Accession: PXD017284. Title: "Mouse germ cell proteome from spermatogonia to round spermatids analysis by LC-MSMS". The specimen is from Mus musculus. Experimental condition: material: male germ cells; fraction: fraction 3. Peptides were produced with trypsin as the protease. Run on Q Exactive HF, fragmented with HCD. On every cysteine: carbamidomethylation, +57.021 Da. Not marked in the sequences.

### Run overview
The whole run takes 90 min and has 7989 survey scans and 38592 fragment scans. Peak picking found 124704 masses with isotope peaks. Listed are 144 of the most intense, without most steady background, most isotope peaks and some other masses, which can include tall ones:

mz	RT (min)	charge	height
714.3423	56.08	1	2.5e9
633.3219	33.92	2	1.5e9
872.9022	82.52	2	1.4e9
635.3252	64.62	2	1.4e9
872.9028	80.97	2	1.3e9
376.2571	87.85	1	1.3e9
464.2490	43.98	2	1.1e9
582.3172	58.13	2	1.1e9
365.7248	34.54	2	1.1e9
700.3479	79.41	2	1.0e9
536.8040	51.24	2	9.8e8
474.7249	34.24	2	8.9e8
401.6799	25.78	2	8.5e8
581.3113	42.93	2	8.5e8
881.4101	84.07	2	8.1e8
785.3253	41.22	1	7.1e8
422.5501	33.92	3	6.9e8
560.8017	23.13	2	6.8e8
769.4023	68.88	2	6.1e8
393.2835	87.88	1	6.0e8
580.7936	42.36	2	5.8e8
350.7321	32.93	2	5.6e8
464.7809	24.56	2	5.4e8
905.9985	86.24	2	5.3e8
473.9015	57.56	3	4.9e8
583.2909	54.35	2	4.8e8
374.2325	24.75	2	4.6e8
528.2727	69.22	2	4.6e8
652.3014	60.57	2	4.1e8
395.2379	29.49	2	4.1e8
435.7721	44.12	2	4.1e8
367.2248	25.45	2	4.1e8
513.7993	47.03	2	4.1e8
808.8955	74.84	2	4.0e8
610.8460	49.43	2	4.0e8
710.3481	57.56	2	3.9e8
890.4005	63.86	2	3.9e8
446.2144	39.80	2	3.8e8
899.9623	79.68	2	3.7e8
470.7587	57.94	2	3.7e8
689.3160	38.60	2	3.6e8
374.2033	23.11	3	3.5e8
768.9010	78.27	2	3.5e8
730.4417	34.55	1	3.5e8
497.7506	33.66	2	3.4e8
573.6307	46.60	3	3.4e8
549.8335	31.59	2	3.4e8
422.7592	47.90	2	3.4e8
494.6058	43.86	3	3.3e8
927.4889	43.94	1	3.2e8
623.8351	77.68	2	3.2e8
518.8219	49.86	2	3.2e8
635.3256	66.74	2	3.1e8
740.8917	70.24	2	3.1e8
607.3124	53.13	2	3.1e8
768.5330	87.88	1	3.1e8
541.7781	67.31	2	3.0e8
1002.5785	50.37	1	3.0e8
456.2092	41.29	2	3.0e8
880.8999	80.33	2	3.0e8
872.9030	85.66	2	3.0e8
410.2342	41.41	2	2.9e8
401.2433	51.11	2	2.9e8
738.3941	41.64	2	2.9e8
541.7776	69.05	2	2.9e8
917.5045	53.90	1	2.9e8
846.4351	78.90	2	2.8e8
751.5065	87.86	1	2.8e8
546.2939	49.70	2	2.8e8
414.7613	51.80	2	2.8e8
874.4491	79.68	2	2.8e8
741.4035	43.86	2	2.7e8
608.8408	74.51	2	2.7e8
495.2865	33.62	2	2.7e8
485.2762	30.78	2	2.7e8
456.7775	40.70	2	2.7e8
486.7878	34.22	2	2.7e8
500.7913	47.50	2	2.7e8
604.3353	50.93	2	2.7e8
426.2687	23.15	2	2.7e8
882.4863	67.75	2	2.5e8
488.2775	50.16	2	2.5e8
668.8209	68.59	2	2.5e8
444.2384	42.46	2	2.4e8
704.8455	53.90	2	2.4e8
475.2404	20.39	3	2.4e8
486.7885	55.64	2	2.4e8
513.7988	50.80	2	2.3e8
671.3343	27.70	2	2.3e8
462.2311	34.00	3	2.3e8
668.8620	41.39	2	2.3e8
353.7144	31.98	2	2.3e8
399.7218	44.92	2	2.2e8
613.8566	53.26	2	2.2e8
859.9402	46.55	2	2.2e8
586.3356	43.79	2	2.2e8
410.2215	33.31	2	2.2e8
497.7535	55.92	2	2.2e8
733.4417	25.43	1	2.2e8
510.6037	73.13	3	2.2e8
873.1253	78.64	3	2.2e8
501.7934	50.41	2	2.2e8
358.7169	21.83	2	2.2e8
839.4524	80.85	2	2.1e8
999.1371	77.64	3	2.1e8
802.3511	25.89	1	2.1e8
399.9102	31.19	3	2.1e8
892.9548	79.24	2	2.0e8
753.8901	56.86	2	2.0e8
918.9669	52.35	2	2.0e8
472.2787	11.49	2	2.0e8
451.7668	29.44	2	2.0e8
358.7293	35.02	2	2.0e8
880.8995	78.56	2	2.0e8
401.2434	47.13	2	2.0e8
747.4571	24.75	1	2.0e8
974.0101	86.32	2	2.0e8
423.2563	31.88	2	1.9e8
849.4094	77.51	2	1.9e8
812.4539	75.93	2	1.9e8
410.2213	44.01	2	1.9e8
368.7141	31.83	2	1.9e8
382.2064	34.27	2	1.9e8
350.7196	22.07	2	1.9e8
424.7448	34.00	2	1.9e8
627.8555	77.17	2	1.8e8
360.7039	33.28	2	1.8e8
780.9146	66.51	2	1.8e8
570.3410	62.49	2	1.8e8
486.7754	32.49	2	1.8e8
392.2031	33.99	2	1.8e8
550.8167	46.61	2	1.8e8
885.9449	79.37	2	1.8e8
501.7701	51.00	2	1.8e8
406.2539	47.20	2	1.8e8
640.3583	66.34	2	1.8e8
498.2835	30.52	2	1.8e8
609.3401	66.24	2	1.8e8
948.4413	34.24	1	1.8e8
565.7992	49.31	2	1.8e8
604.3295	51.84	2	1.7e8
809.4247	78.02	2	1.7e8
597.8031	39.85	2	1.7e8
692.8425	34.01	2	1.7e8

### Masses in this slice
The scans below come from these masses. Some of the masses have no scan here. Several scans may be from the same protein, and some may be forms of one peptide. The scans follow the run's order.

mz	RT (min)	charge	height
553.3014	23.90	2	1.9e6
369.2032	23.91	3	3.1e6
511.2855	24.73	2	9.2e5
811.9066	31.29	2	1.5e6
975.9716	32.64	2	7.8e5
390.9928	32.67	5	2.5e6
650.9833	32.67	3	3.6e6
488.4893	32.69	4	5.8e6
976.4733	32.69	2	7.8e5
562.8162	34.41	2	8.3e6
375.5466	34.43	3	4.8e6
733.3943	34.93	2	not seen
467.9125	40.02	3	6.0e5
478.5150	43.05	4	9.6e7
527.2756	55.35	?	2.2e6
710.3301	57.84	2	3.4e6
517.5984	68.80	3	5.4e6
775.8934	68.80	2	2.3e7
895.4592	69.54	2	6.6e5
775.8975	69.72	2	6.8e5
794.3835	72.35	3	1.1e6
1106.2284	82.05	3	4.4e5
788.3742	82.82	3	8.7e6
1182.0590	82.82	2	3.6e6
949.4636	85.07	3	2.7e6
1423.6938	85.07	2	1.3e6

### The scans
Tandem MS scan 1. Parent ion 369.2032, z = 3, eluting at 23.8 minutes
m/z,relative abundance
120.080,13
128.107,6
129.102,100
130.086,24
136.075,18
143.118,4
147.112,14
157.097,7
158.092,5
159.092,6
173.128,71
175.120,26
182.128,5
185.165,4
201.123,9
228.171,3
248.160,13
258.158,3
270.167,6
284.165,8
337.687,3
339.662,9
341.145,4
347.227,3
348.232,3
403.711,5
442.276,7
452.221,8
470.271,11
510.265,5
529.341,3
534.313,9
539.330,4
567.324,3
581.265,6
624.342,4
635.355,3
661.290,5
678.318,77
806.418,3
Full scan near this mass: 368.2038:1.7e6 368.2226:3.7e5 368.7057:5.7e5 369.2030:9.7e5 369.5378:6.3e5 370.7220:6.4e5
Peaks accounted for: 136.08 [Imm-Y]; 158.09 [y1-NH3]; 173.13 [a2]; 175.12 [y1]; 201.12 [b2]; 228.17 [VK internal]; 339.66 [y5++]; 341.15 [PEN internal]; 403.71 [y6++]; 452.22 [y3]; 581.27 [y4]; 661.29 [y5-NH3]; 678.32 [y5]; 806.42 [y6]
Possible identities: {"SLVKPENYR": "very high, 99%"}
Source protein: von Hippel-Lindau disease tumor suppressor (Vhl, P40338)

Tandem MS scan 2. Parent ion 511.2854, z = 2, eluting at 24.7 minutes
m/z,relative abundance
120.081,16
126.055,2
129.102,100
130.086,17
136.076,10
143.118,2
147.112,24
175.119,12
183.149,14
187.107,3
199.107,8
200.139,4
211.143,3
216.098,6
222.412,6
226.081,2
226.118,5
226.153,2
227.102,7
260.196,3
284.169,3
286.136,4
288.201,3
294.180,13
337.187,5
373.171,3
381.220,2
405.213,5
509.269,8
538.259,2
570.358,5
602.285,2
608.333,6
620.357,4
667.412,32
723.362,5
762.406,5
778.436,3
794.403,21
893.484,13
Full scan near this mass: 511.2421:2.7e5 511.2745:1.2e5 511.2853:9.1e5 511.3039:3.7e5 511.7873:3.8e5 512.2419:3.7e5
Peaks accounted for: 120.08 [Imm-F]; 129.10 [y1-H2O]; 130.09 [y1-NH3]; 147.11 [y1]; 199.11 [b4-NH3++]; 211.14 [b2-NH3]; 286.14 [VAD internal]; 294.18 [y2]; 373.17 [ADVS internal]; 405.21 [y3-NH3]; 509.27 [y4]; 608.33 [y5]; 723.36 [y6]; 794.40 [y7]
Possible identities: {"KVADVSQFK": "very high, 99%"}
Source protein: Protein lin-9 homolog (Lin9, Q8C735)

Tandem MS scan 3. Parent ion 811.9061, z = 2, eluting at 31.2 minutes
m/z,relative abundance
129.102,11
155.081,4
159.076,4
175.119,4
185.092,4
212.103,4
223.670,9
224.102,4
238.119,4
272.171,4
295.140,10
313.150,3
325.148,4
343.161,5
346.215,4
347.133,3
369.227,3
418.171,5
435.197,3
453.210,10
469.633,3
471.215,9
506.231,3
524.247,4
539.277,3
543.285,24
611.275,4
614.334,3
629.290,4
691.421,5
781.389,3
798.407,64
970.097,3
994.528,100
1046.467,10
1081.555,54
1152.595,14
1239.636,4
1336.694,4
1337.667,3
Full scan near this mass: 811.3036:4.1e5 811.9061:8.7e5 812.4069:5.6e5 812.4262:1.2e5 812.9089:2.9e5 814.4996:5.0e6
Peaks accounted for: 155.08 [GP internal]; 159.08 [b2]; 175.12 [y1]; 185.09 [PS internal]; 212.10 [b3-H2O]; 272.17 [y2]; 313.15 [SAGP internal]; 343.16 [PSAS internal]; 453.21 [b6-H2O]; 471.22 [b6]; 524.25 [b7-H2O]; 539.28 [PSASPV internal]; 543.29 [y5]; 611.28 [b8-H2O]; 614.33 [y6]; 629.29 [b8]; 781.39 [y8-NH3]; 798.41 [y8]; 994.53 [y10]; 1081.56 [y11]; 1152.60 [y12]; 1239.64 [y13]; 1336.69 [y14]
Possible identities: {"ASAGPSASPVPSAPSSPR": "very high, 99%"}
Source protein: Terminal nucleotidyltransferase 4B (Tent4b, Q68ED3)

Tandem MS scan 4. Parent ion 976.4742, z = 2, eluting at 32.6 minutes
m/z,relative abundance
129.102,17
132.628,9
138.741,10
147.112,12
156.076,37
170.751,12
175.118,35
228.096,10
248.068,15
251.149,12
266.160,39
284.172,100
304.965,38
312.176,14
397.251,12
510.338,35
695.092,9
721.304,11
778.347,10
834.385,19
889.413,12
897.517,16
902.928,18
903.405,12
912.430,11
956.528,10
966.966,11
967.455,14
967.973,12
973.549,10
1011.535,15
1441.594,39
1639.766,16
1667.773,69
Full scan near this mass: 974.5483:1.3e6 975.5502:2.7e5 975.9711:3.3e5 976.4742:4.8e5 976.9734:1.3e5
Peaks accounted for: 129.10 [y1-H2O]; 147.11 [y1]; 248.07 [b2]; 251.15 [LH internal]; 266.16 [y2-H2O]; 284.17 [y2]; 397.25 [y3]; 510.34 [y4]; 721.30 [b13++]; 834.39 [b15++]; 902.93 [b16++]; 966.97 [precursor-H2O++]; 967.46 [precursor-NH3++]; 1441.59 [b13]; 1639.77 [a15]; 1667.77 [b15]
Possible identities: {"SCASSSHENRPLDLLHK at M+1": "high, 90%"}
Source protein: E3 ubiquitin-protein ligase HUWE1 (Huwe1, Q7TMY8)

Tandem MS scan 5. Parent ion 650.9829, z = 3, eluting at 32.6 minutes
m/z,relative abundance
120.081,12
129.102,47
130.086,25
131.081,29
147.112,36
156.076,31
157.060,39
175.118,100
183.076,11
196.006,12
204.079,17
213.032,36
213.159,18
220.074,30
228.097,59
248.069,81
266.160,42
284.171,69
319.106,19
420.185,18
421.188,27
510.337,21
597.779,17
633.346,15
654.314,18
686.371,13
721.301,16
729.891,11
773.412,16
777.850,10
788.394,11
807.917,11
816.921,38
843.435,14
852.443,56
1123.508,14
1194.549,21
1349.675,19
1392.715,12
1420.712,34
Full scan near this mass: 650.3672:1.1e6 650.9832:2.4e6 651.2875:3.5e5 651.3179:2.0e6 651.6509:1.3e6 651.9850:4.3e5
Peaks accounted for: 129.10 [y1-H2O]; 130.09 [y1-NH3]; 147.11 [y1]; 220.07 [a2]; 248.07 [b2]; 266.16 [y2-H2O]; 284.17 [y2]; 319.11 [b3]; 510.34 [y4]; 686.37 [y11++]; 721.30 [b13++]; 729.89 [y12++]; 773.41 [y13++]; 777.85 [b14++]; 807.92 [y14-H2O++]; 816.92 [y14++]; 843.44 [y15-H2O++]; 852.44 [y15++]
Possible identities: {"SCASSSHENRPLDLLHK": "very high, 99%"}
Source protein: E3 ubiquitin-protein ligase HUWE1 (Huwe1, Q7TMY8)

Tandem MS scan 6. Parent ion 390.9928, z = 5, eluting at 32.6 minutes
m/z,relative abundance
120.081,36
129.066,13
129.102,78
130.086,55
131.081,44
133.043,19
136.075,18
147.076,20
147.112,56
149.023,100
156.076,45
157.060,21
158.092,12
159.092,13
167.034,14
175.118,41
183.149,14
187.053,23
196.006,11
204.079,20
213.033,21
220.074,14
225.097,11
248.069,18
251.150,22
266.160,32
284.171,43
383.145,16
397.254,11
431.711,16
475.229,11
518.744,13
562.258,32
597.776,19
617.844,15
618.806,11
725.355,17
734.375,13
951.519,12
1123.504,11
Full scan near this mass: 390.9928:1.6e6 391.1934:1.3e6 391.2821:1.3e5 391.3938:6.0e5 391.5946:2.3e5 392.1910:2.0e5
Same neutral mass as scan 5, in a different charge state and at about the same time. Recurring here: scan 5's b2, y1 and y2.
Peaks accounted for: 129.10 [y1-H2O]; 130.09 [y1-NH3]; 133.04 [Imm-C(cam)]; 147.11 [y1]; 220.07 [a2]; 248.07 [b2]; 266.16 [y2-H2O]; 284.17 [y2]; 397.25 [y3]; 617.84 [y10++]
Possible identities: {"SCASSSHENRPLDLLHK": "high, 90%"}
Source protein: E3 ubiquitin-protein ligase HUWE1 (Huwe1, Q7TMY8)

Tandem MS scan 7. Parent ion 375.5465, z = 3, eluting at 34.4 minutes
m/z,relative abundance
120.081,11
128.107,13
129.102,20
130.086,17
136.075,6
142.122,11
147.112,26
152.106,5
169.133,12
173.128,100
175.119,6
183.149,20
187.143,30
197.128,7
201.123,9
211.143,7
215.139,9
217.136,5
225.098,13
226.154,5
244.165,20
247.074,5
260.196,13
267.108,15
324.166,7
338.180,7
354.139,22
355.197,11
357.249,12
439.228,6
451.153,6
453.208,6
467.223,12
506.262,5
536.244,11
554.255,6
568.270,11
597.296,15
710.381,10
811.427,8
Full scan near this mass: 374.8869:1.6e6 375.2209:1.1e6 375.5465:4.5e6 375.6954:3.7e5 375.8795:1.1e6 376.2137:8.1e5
Peaks accounted for: 129.10 [y1-H2O]; 130.09 [y1-NH3]; 147.11 [y1]; 173.13 [a2]; 187.14 [LT-CO internal]; 197.13 [LT-H2O internal]; 201.12 [b2]; 215.14 [LT internal]; 225.10 [SH internal]; 226.15 [y2-H2O]; 244.17 [y2]; 267.11 [HE internal]; 338.18 [LSH internal]; 354.14 [SHE internal]; 355.20 [y3-H2O]; 439.23 [TLSH internal]; 467.22 [LSHE internal]; 597.30 [y5]; 710.38 [y6]; 811.43 [y7]
Possible identities: {"SILTLSHEPK": "very high, 99%"}
Source protein: E3 ubiquitin-protein ligase HUWE1 (Huwe1, Q7TMY8)
Further peaks fit a co-eluting peptide: SVHETVLPIK (3+, m/z 374.89): 260.20 [y2]; 324.17 [b3]; 357.25 [y3]; 453.21 [b4]; 554.26 [b5]

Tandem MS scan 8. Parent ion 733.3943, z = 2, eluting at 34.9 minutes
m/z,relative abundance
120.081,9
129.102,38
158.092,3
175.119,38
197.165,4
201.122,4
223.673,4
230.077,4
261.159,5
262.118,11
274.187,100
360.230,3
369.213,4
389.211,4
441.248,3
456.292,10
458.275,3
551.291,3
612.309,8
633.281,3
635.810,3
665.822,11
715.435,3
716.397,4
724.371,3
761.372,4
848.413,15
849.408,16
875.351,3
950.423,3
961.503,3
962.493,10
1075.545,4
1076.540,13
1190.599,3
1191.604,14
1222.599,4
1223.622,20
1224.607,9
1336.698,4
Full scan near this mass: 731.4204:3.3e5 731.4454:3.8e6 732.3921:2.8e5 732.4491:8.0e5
Peaks accounted for: -
Possible identities: unidentified

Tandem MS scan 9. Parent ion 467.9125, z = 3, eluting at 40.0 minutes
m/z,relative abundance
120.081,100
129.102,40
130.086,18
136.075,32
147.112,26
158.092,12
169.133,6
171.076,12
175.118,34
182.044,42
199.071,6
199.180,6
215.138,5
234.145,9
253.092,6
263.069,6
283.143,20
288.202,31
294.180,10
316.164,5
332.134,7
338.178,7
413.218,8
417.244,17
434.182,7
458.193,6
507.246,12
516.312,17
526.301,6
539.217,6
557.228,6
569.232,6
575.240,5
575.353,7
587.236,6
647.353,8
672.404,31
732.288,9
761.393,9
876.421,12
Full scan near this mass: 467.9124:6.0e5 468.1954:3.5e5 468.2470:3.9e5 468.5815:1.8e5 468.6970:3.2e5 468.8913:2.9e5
Peaks accounted for: 120.08 [Imm-F]; 158.09 [y1-NH3]; 175.12 [y1]; 253.09 [HD internal]; 288.20 [y2]; 417.24 [y3]; 507.25 [y8++]; 516.31 [y4]; 647.35 [y5]; 761.39 [y6]; 876.42 [y7]
Possible identities: {"KFLHDNMVEIR": "very high, 99%"}
Source protein: DNA ligase 3 (Lig3, P97386)

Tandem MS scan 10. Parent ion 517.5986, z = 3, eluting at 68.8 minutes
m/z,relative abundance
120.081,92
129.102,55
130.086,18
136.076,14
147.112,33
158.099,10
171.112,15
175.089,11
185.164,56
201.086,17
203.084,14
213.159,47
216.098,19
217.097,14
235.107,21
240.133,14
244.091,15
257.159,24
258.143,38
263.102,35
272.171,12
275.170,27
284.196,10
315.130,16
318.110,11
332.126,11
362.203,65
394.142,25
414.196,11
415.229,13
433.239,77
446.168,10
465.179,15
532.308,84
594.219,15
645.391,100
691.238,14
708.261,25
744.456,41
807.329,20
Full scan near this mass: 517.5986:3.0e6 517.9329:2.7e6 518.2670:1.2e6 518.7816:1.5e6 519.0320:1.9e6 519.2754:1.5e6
Peaks accounted for: 120.08 [Imm-F]; 129.10 [y1-H2O]; 130.09 [y1-NH3]; 147.11 [y1]; 171.11 [VA internal]; 175.09 [MA-CO internal]; 185.16 [VI-CO internal]; 201.09 [AE internal]; 203.08 [MA internal]; 213.16 [VI internal]; 216.10 [SQ internal]; 235.11 [a2]; 244.09 [EN internal]; 257.16 [y2-H2O]; 258.14 [y2-NH3]; 263.10 [b2]; 275.17 [y2]; 284.20 [IVA internal]; 315.13 [AEN internal]; 318.11 [DMA internal]; 332.13 [MAE internal]; 362.20 [y3]; 394.14 [b3]; 414.20 [AENV internal]; 415.23 [y4-H2O]; 433.24 [y4]; 446.17 [MAEN internal]; 465.18 [b4]; 532.31 [y5]; 594.22 [b5]; 645.39 [y6]; 691.24 [b6-NH3]; 708.26 [b6]; 744.46 [y7]; 807.33 [b7]
Possible identities: {"FDMAENVVIVASQK": "very high, 99%"}
Source protein: E3 ubiquitin-protein ligase HUWE1 (Huwe1, Q7TMY8)

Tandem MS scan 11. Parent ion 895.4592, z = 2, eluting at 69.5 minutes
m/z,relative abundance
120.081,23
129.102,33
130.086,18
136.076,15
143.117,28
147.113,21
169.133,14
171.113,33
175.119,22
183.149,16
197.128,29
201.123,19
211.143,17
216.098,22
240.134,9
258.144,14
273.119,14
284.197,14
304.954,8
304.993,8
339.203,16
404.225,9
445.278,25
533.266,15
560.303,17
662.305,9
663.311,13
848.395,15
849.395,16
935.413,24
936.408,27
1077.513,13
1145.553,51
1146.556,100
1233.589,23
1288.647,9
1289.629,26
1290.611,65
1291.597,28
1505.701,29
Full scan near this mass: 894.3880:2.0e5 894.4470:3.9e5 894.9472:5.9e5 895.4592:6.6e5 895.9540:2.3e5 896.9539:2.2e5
Peaks accounted for: 120.08 [Imm-F]; 129.10 [y1-H2O]; 130.09 [y1-NH3]; 147.11 [y1]; 169.13 [a2]; 197.13 [b2]; 258.14 [y2-NH3]; 445.28 [y4]; 560.30 [y5]; 1077.51 [y10]; 1288.65 [y13-CH4SO]
Possible identities: {"VPLQGFAALEGM[Oxidation]N[Deamidated]GIQK": "moderate, 75%", "other": "very low, 25%"}
Source protein: E3 ubiquitin-protein ligase HUWE1 (Huwe1, Q7TMY8), if the peptide is right

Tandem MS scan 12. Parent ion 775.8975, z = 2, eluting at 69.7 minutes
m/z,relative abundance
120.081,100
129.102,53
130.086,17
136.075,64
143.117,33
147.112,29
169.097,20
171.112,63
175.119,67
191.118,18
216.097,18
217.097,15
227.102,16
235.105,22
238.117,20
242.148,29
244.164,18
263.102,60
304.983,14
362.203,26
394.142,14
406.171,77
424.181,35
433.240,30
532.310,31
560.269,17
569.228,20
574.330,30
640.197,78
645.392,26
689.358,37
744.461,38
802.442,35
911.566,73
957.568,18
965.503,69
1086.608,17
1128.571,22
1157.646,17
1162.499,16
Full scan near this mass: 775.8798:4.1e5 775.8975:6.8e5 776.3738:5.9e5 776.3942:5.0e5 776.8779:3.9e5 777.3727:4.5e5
Same neutral mass as scan 10, in a different charge state. Shared peaks include scan 10's b2, b3, y1, y3, y4, y5, y6 and y7.
Peaks accounted for: 120.08 [Imm-F]; 129.10 [y1-H2O]; 130.09 [y1-NH3]; 147.11 [y1]; 235.11 [a2]; 263.10 [b2]; 362.20 [y3]; 394.14 [b3]; 433.24 [y4]; 532.31 [y5]; 645.39 [y6]; 744.46 [y7]; 957.57 [y9]; 1086.61 [y10]; 1157.65 [y11]
Possible identities: {"FDMAENVVIVASQK": "very high, 99%"}
Source protein: E3 ubiquitin-protein ligase HUWE1 (Huwe1, Q7TMY8)

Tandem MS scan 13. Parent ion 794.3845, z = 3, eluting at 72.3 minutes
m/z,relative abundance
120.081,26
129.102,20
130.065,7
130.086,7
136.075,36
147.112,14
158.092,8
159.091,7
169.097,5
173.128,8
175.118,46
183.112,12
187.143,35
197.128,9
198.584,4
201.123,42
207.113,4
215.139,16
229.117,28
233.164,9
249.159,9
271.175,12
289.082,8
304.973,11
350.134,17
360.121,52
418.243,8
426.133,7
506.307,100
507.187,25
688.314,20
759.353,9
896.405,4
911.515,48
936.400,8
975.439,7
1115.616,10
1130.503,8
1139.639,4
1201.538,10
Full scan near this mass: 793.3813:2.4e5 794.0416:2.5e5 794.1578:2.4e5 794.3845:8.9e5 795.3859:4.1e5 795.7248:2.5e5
Peaks accounted for: 129.10 [y1-H2O]; 130.09 [y1-NH3]; 136.08 [Imm-Y]; 147.11 [y1]; 201.12 [a2]; 229.12 [b2]; 426.13 [YDM[Oxidation] internal]; 688.31 [y6]; 759.35 [y7]; 896.41 [y8]; 1130.50 [y10]; 1201.54 [y11]
Possible identities: {"EVIYDM[Oxidation]LNALAAYHAPEEADK at M+2": "high, 85%", "other": "very low, 15%"}
Source protein: E3 ubiquitin-protein ligase HUWE1 (Huwe1, Q7TMY8)

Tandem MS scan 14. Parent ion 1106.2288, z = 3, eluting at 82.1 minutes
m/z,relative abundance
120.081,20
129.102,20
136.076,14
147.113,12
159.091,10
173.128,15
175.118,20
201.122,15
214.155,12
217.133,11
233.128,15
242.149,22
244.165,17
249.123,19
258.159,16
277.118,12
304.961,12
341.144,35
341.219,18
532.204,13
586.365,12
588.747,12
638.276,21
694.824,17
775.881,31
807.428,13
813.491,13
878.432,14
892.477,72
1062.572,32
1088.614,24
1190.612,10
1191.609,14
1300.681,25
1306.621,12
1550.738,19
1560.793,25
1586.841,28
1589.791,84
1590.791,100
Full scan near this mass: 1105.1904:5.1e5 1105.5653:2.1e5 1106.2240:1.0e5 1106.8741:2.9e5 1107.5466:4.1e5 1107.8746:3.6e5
Peaks accounted for: 120.08 [Imm-F]; 175.12 [y1]; 588.75 [b10++]; 638.28 [b11++]; 694.82 [b12++]; 1190.61 [y10]; 1191.61 [y10 M+1]; 1586.84 [y14]
Possible identities: {"ELEESHDQHAVLVLQPAVEAFFLVHATER at M+2": "low, 60%", "other": "low, 40%"}
Source protein: E3 ubiquitin-protein ligase HUWE1 (Huwe1, Q7TMY8), if the peptide is right

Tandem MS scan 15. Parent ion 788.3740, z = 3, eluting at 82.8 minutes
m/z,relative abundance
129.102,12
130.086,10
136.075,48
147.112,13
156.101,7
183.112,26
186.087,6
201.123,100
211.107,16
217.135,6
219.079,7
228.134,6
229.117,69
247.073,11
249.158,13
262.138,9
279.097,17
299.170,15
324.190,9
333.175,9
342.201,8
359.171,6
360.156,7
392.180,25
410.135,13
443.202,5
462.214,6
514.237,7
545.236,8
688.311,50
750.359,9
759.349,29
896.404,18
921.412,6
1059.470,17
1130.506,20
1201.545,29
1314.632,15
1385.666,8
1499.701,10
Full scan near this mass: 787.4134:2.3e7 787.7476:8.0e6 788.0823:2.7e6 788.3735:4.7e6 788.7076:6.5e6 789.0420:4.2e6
Peaks accounted for: 129.10 [y1-H2O]; 130.09 [y1-NH3]; 136.08 [Imm-Y]; 147.11 [y1]; 186.09 [NA internal]; 201.12 [a2]; 211.11 [b2-H2O]; 219.08 [DM-CO internal]; 228.13 [LN internal]; 229.12 [b2]; 247.07 [DM internal]; 262.14 [y2]; 279.10 [YD internal]; 299.17 [LNA internal]; 324.19 [b3-H2O]; 333.18 [y3]; 342.20 [b3]; 359.17 [MLN internal]; 360.16 [DML internal]; 392.18 [IYD internal]; 410.14 [YDM internal]; 443.20 [AAYH internal]; 462.21 [y4]; 688.31 [y6]; 750.36 [y14++]; 759.35 [y7]; 896.40 [y8]; 921.41 [y17-NH3++]; 1059.47 [y9]; 1130.51 [y10]; 1201.55 [y11]; 1314.63 [y12]; 1385.67 [y13]; 1499.70 [y14]
Possible identities: {"EVIYDMLNALAAYHAPEEADK": "very high, 99%"}
Source protein: E3 ubiquitin-protein ligase HUWE1 (Huwe1, Q7TMY8)

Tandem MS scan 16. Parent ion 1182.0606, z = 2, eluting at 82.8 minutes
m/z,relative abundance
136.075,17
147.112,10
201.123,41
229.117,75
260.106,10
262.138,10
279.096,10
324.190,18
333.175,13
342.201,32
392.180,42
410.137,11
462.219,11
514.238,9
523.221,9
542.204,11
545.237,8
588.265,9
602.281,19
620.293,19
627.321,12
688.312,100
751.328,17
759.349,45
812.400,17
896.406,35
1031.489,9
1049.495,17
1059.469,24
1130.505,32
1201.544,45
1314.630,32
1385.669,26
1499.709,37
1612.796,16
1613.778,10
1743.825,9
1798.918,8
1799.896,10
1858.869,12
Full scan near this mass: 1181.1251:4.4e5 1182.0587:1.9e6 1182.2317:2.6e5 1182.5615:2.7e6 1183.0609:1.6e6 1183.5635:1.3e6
Same neutral mass as scan 15, at another charge and at about the same time. Recurring here: scan 15's y7, y8, y9, y10, y11, y12, y13 and y14.
Peaks accounted for: 136.08 [Imm-Y]; 147.11 [y1]; 201.12 [a2]; 229.12 [b2]; 262.14 [y2]; 279.10 [YD internal]; 324.19 [b3-H2O]; 333.18 [y3]; 342.20 [b3]; 392.18 [IYD internal]; 410.14 [YDM internal]; 462.22 [y4]; 523.22 [IYDM internal]; 542.20 [PEEAD internal]; 602.28 [b5-H2O]; 620.29 [b5]; 688.31 [y6]; 751.33 [b6]; 759.35 [y7]; 896.41 [y8]; 1031.49 [b9-H2O]; 1049.50 [b9]; 1059.47 [y9]; 1130.51 [y10]; 1201.54 [y11]; 1314.63 [y12]; 1385.67 [y13]; 1499.71 [y14]; 1612.80 [y15]; 1743.83 [y16]; 1858.87 [y17]
Possible identities: {"EVIYDMLNALAAYHAPEEADK": "very high, 99%"}
Source protein: E3 ubiquitin-protein ligase HUWE1 (Huwe1, Q7TMY8)

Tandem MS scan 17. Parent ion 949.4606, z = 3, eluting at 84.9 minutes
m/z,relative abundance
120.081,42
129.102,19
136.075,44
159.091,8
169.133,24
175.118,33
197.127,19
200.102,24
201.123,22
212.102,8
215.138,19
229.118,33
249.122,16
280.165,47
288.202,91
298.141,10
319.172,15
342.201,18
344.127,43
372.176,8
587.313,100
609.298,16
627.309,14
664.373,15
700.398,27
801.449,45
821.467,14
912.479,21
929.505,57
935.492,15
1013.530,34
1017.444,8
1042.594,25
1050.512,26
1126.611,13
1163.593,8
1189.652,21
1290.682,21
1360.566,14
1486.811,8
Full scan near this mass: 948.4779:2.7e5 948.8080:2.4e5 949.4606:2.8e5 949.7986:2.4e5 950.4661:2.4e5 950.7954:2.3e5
Peaks accounted for: 120.08 [Imm-F]; 169.13 [PV-CO internal]; 175.12 [y1]; 197.13 [PV internal]; 200.10 [AQ internal]; 201.12 [VT internal]; 215.14 [a2]; 229.12 [DL internal]; 249.12 [TF internal]; 288.20 [y2]; 344.13 [PMD internal]; 587.31 [y5]; 609.30 [b6-H2O]; 627.31 [b6]; 700.40 [y6]; 801.45 [y7]; 912.48 [y8-NH3]; 929.51 [y8]; 1017.44 [b10]; 1042.59 [y9]; 1189.65 [y10]; 1360.57 [b13]; 1486.81 [y13]
Possible identities: {"ELAQNASSDTPMDPVTFIQTLPSDLR": "high, 90%"}
Source protein: E3 ubiquitin-protein ligase HUWE1 (Huwe1, Q7TMY8)

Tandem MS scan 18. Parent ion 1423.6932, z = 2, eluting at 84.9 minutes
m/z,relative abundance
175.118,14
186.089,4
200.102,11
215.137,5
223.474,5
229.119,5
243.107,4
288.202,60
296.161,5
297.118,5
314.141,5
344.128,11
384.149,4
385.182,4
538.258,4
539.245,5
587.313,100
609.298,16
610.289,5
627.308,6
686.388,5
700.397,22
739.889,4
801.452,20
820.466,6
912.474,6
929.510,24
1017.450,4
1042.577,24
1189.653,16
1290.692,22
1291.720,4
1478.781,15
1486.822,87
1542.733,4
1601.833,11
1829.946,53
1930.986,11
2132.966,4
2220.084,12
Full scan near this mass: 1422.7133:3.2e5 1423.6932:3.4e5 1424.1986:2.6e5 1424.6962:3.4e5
Same neutral mass as scan 17, in a different charge state and at about the same time. Recurring here: scan 17's y2, y5, y6, y7, y8, y9, y10 and y13.
Peaks accounted for: 175.12 [y1]; 186.09 [NA internal]; 200.10 [AQ internal]; 215.14 [a2]; 229.12 [DL internal]; 243.11 [QN internal]; 288.20 [y2]; 296.16 [b3-H2O]; 344.13 [PMD internal]; 385.18 [AQNA internal]; 538.26 [b5-H2O]; 539.25 [b5-NH3]; 587.31 [y5]; 609.30 [b6-H2O]; 610.29 [b6-NH3]; 627.31 [b6]; 686.39 [PVTFIQ internal]; 700.40 [y6]; 801.45 [y7]; 912.47 [y8-NH3]; 929.51 [y8]; 1017.45 [b10]; 1042.58 [y9]; 1189.65 [y10]; 1290.69 [y11]; 1486.82 [y13]; 1601.83 [y14]; 1829.95 [y16]; 1930.99 [y17]; 2220.08 [y20]
Possible identities: {"ELAQNASSDTPMDPVTFIQTLPSDLR": "very high, 99%"}
Source protein: E3 ubiquitin-protein ligase HUWE1 (Huwe1, Q7TMY8)

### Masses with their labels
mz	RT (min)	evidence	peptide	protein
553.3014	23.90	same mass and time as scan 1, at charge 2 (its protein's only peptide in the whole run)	SLVKPENYR	Vhl (rests on one peptide)
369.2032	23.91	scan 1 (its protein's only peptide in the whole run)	SLVKPENYR	Vhl (rests on one peptide)
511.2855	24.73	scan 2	KVADVSQFK	Lin9
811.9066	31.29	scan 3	ASAGPSASPVPSAPSSPR	Tent4b
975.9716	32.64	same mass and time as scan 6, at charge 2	SCASSSHENRPLDLLHK	Huwe1
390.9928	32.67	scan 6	SCASSSHENRPLDLLHK	Huwe1
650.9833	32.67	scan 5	SCASSSHENRPLDLLHK	Huwe1
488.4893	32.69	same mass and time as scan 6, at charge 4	SCASSSHENRPLDLLHK	Huwe1
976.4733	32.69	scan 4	SCASSSHENRPLDLLHK at M+1	Huwe1
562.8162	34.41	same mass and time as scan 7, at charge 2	SILTLSHEPK	Huwe1
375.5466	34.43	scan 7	SILTLSHEPK	Huwe1
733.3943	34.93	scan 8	unknown	-
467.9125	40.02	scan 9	KFLHDNMVEIR	Lig3
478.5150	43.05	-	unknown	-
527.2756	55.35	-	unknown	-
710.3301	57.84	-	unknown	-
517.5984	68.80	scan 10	FDMAENVVIVASQK	Huwe1
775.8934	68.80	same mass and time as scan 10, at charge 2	FDMAENVVIVASQK	Huwe1
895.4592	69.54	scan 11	VPLQGFAALEGM[Oxidation]N[Deamidated]GIQK (uncertain)	Huwe1, if the peptide is right
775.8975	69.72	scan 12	FDMAENVVIVASQK	Huwe1
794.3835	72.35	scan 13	EVIYDM[Oxidation]LNALAAYHAPEEADK at M+2	Huwe1
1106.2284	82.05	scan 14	ELEESHDQHAVLVLQPAVEAFFLVHATER at M+2 (uncertain)	Huwe1, if the peptide is right
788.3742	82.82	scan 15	EVIYDMLNALAAYHAPEEADK	Huwe1
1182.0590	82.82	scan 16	EVIYDMLNALAAYHAPEEADK	Huwe1
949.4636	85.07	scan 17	ELAQNASSDTPMDPVTFIQTLPSDLR	Huwe1
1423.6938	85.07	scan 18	ELAQNASSDTPMDPVTFIQTLPSDLR	Huwe1

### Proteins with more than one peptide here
- Scans 4, 5, 6, 7, 10, 12, 13, 15, 16, 17 and 18: 5 peptides of E3 ubiquitin-protein ligase HUWE1 (Huwe1, Q7TMY8). These scans cover residues 830-839, 1944-1964, 3045-3070, 3258-3274 and 3685-3698 of its 4377 residues. Scans 11 and 14 may belong here too.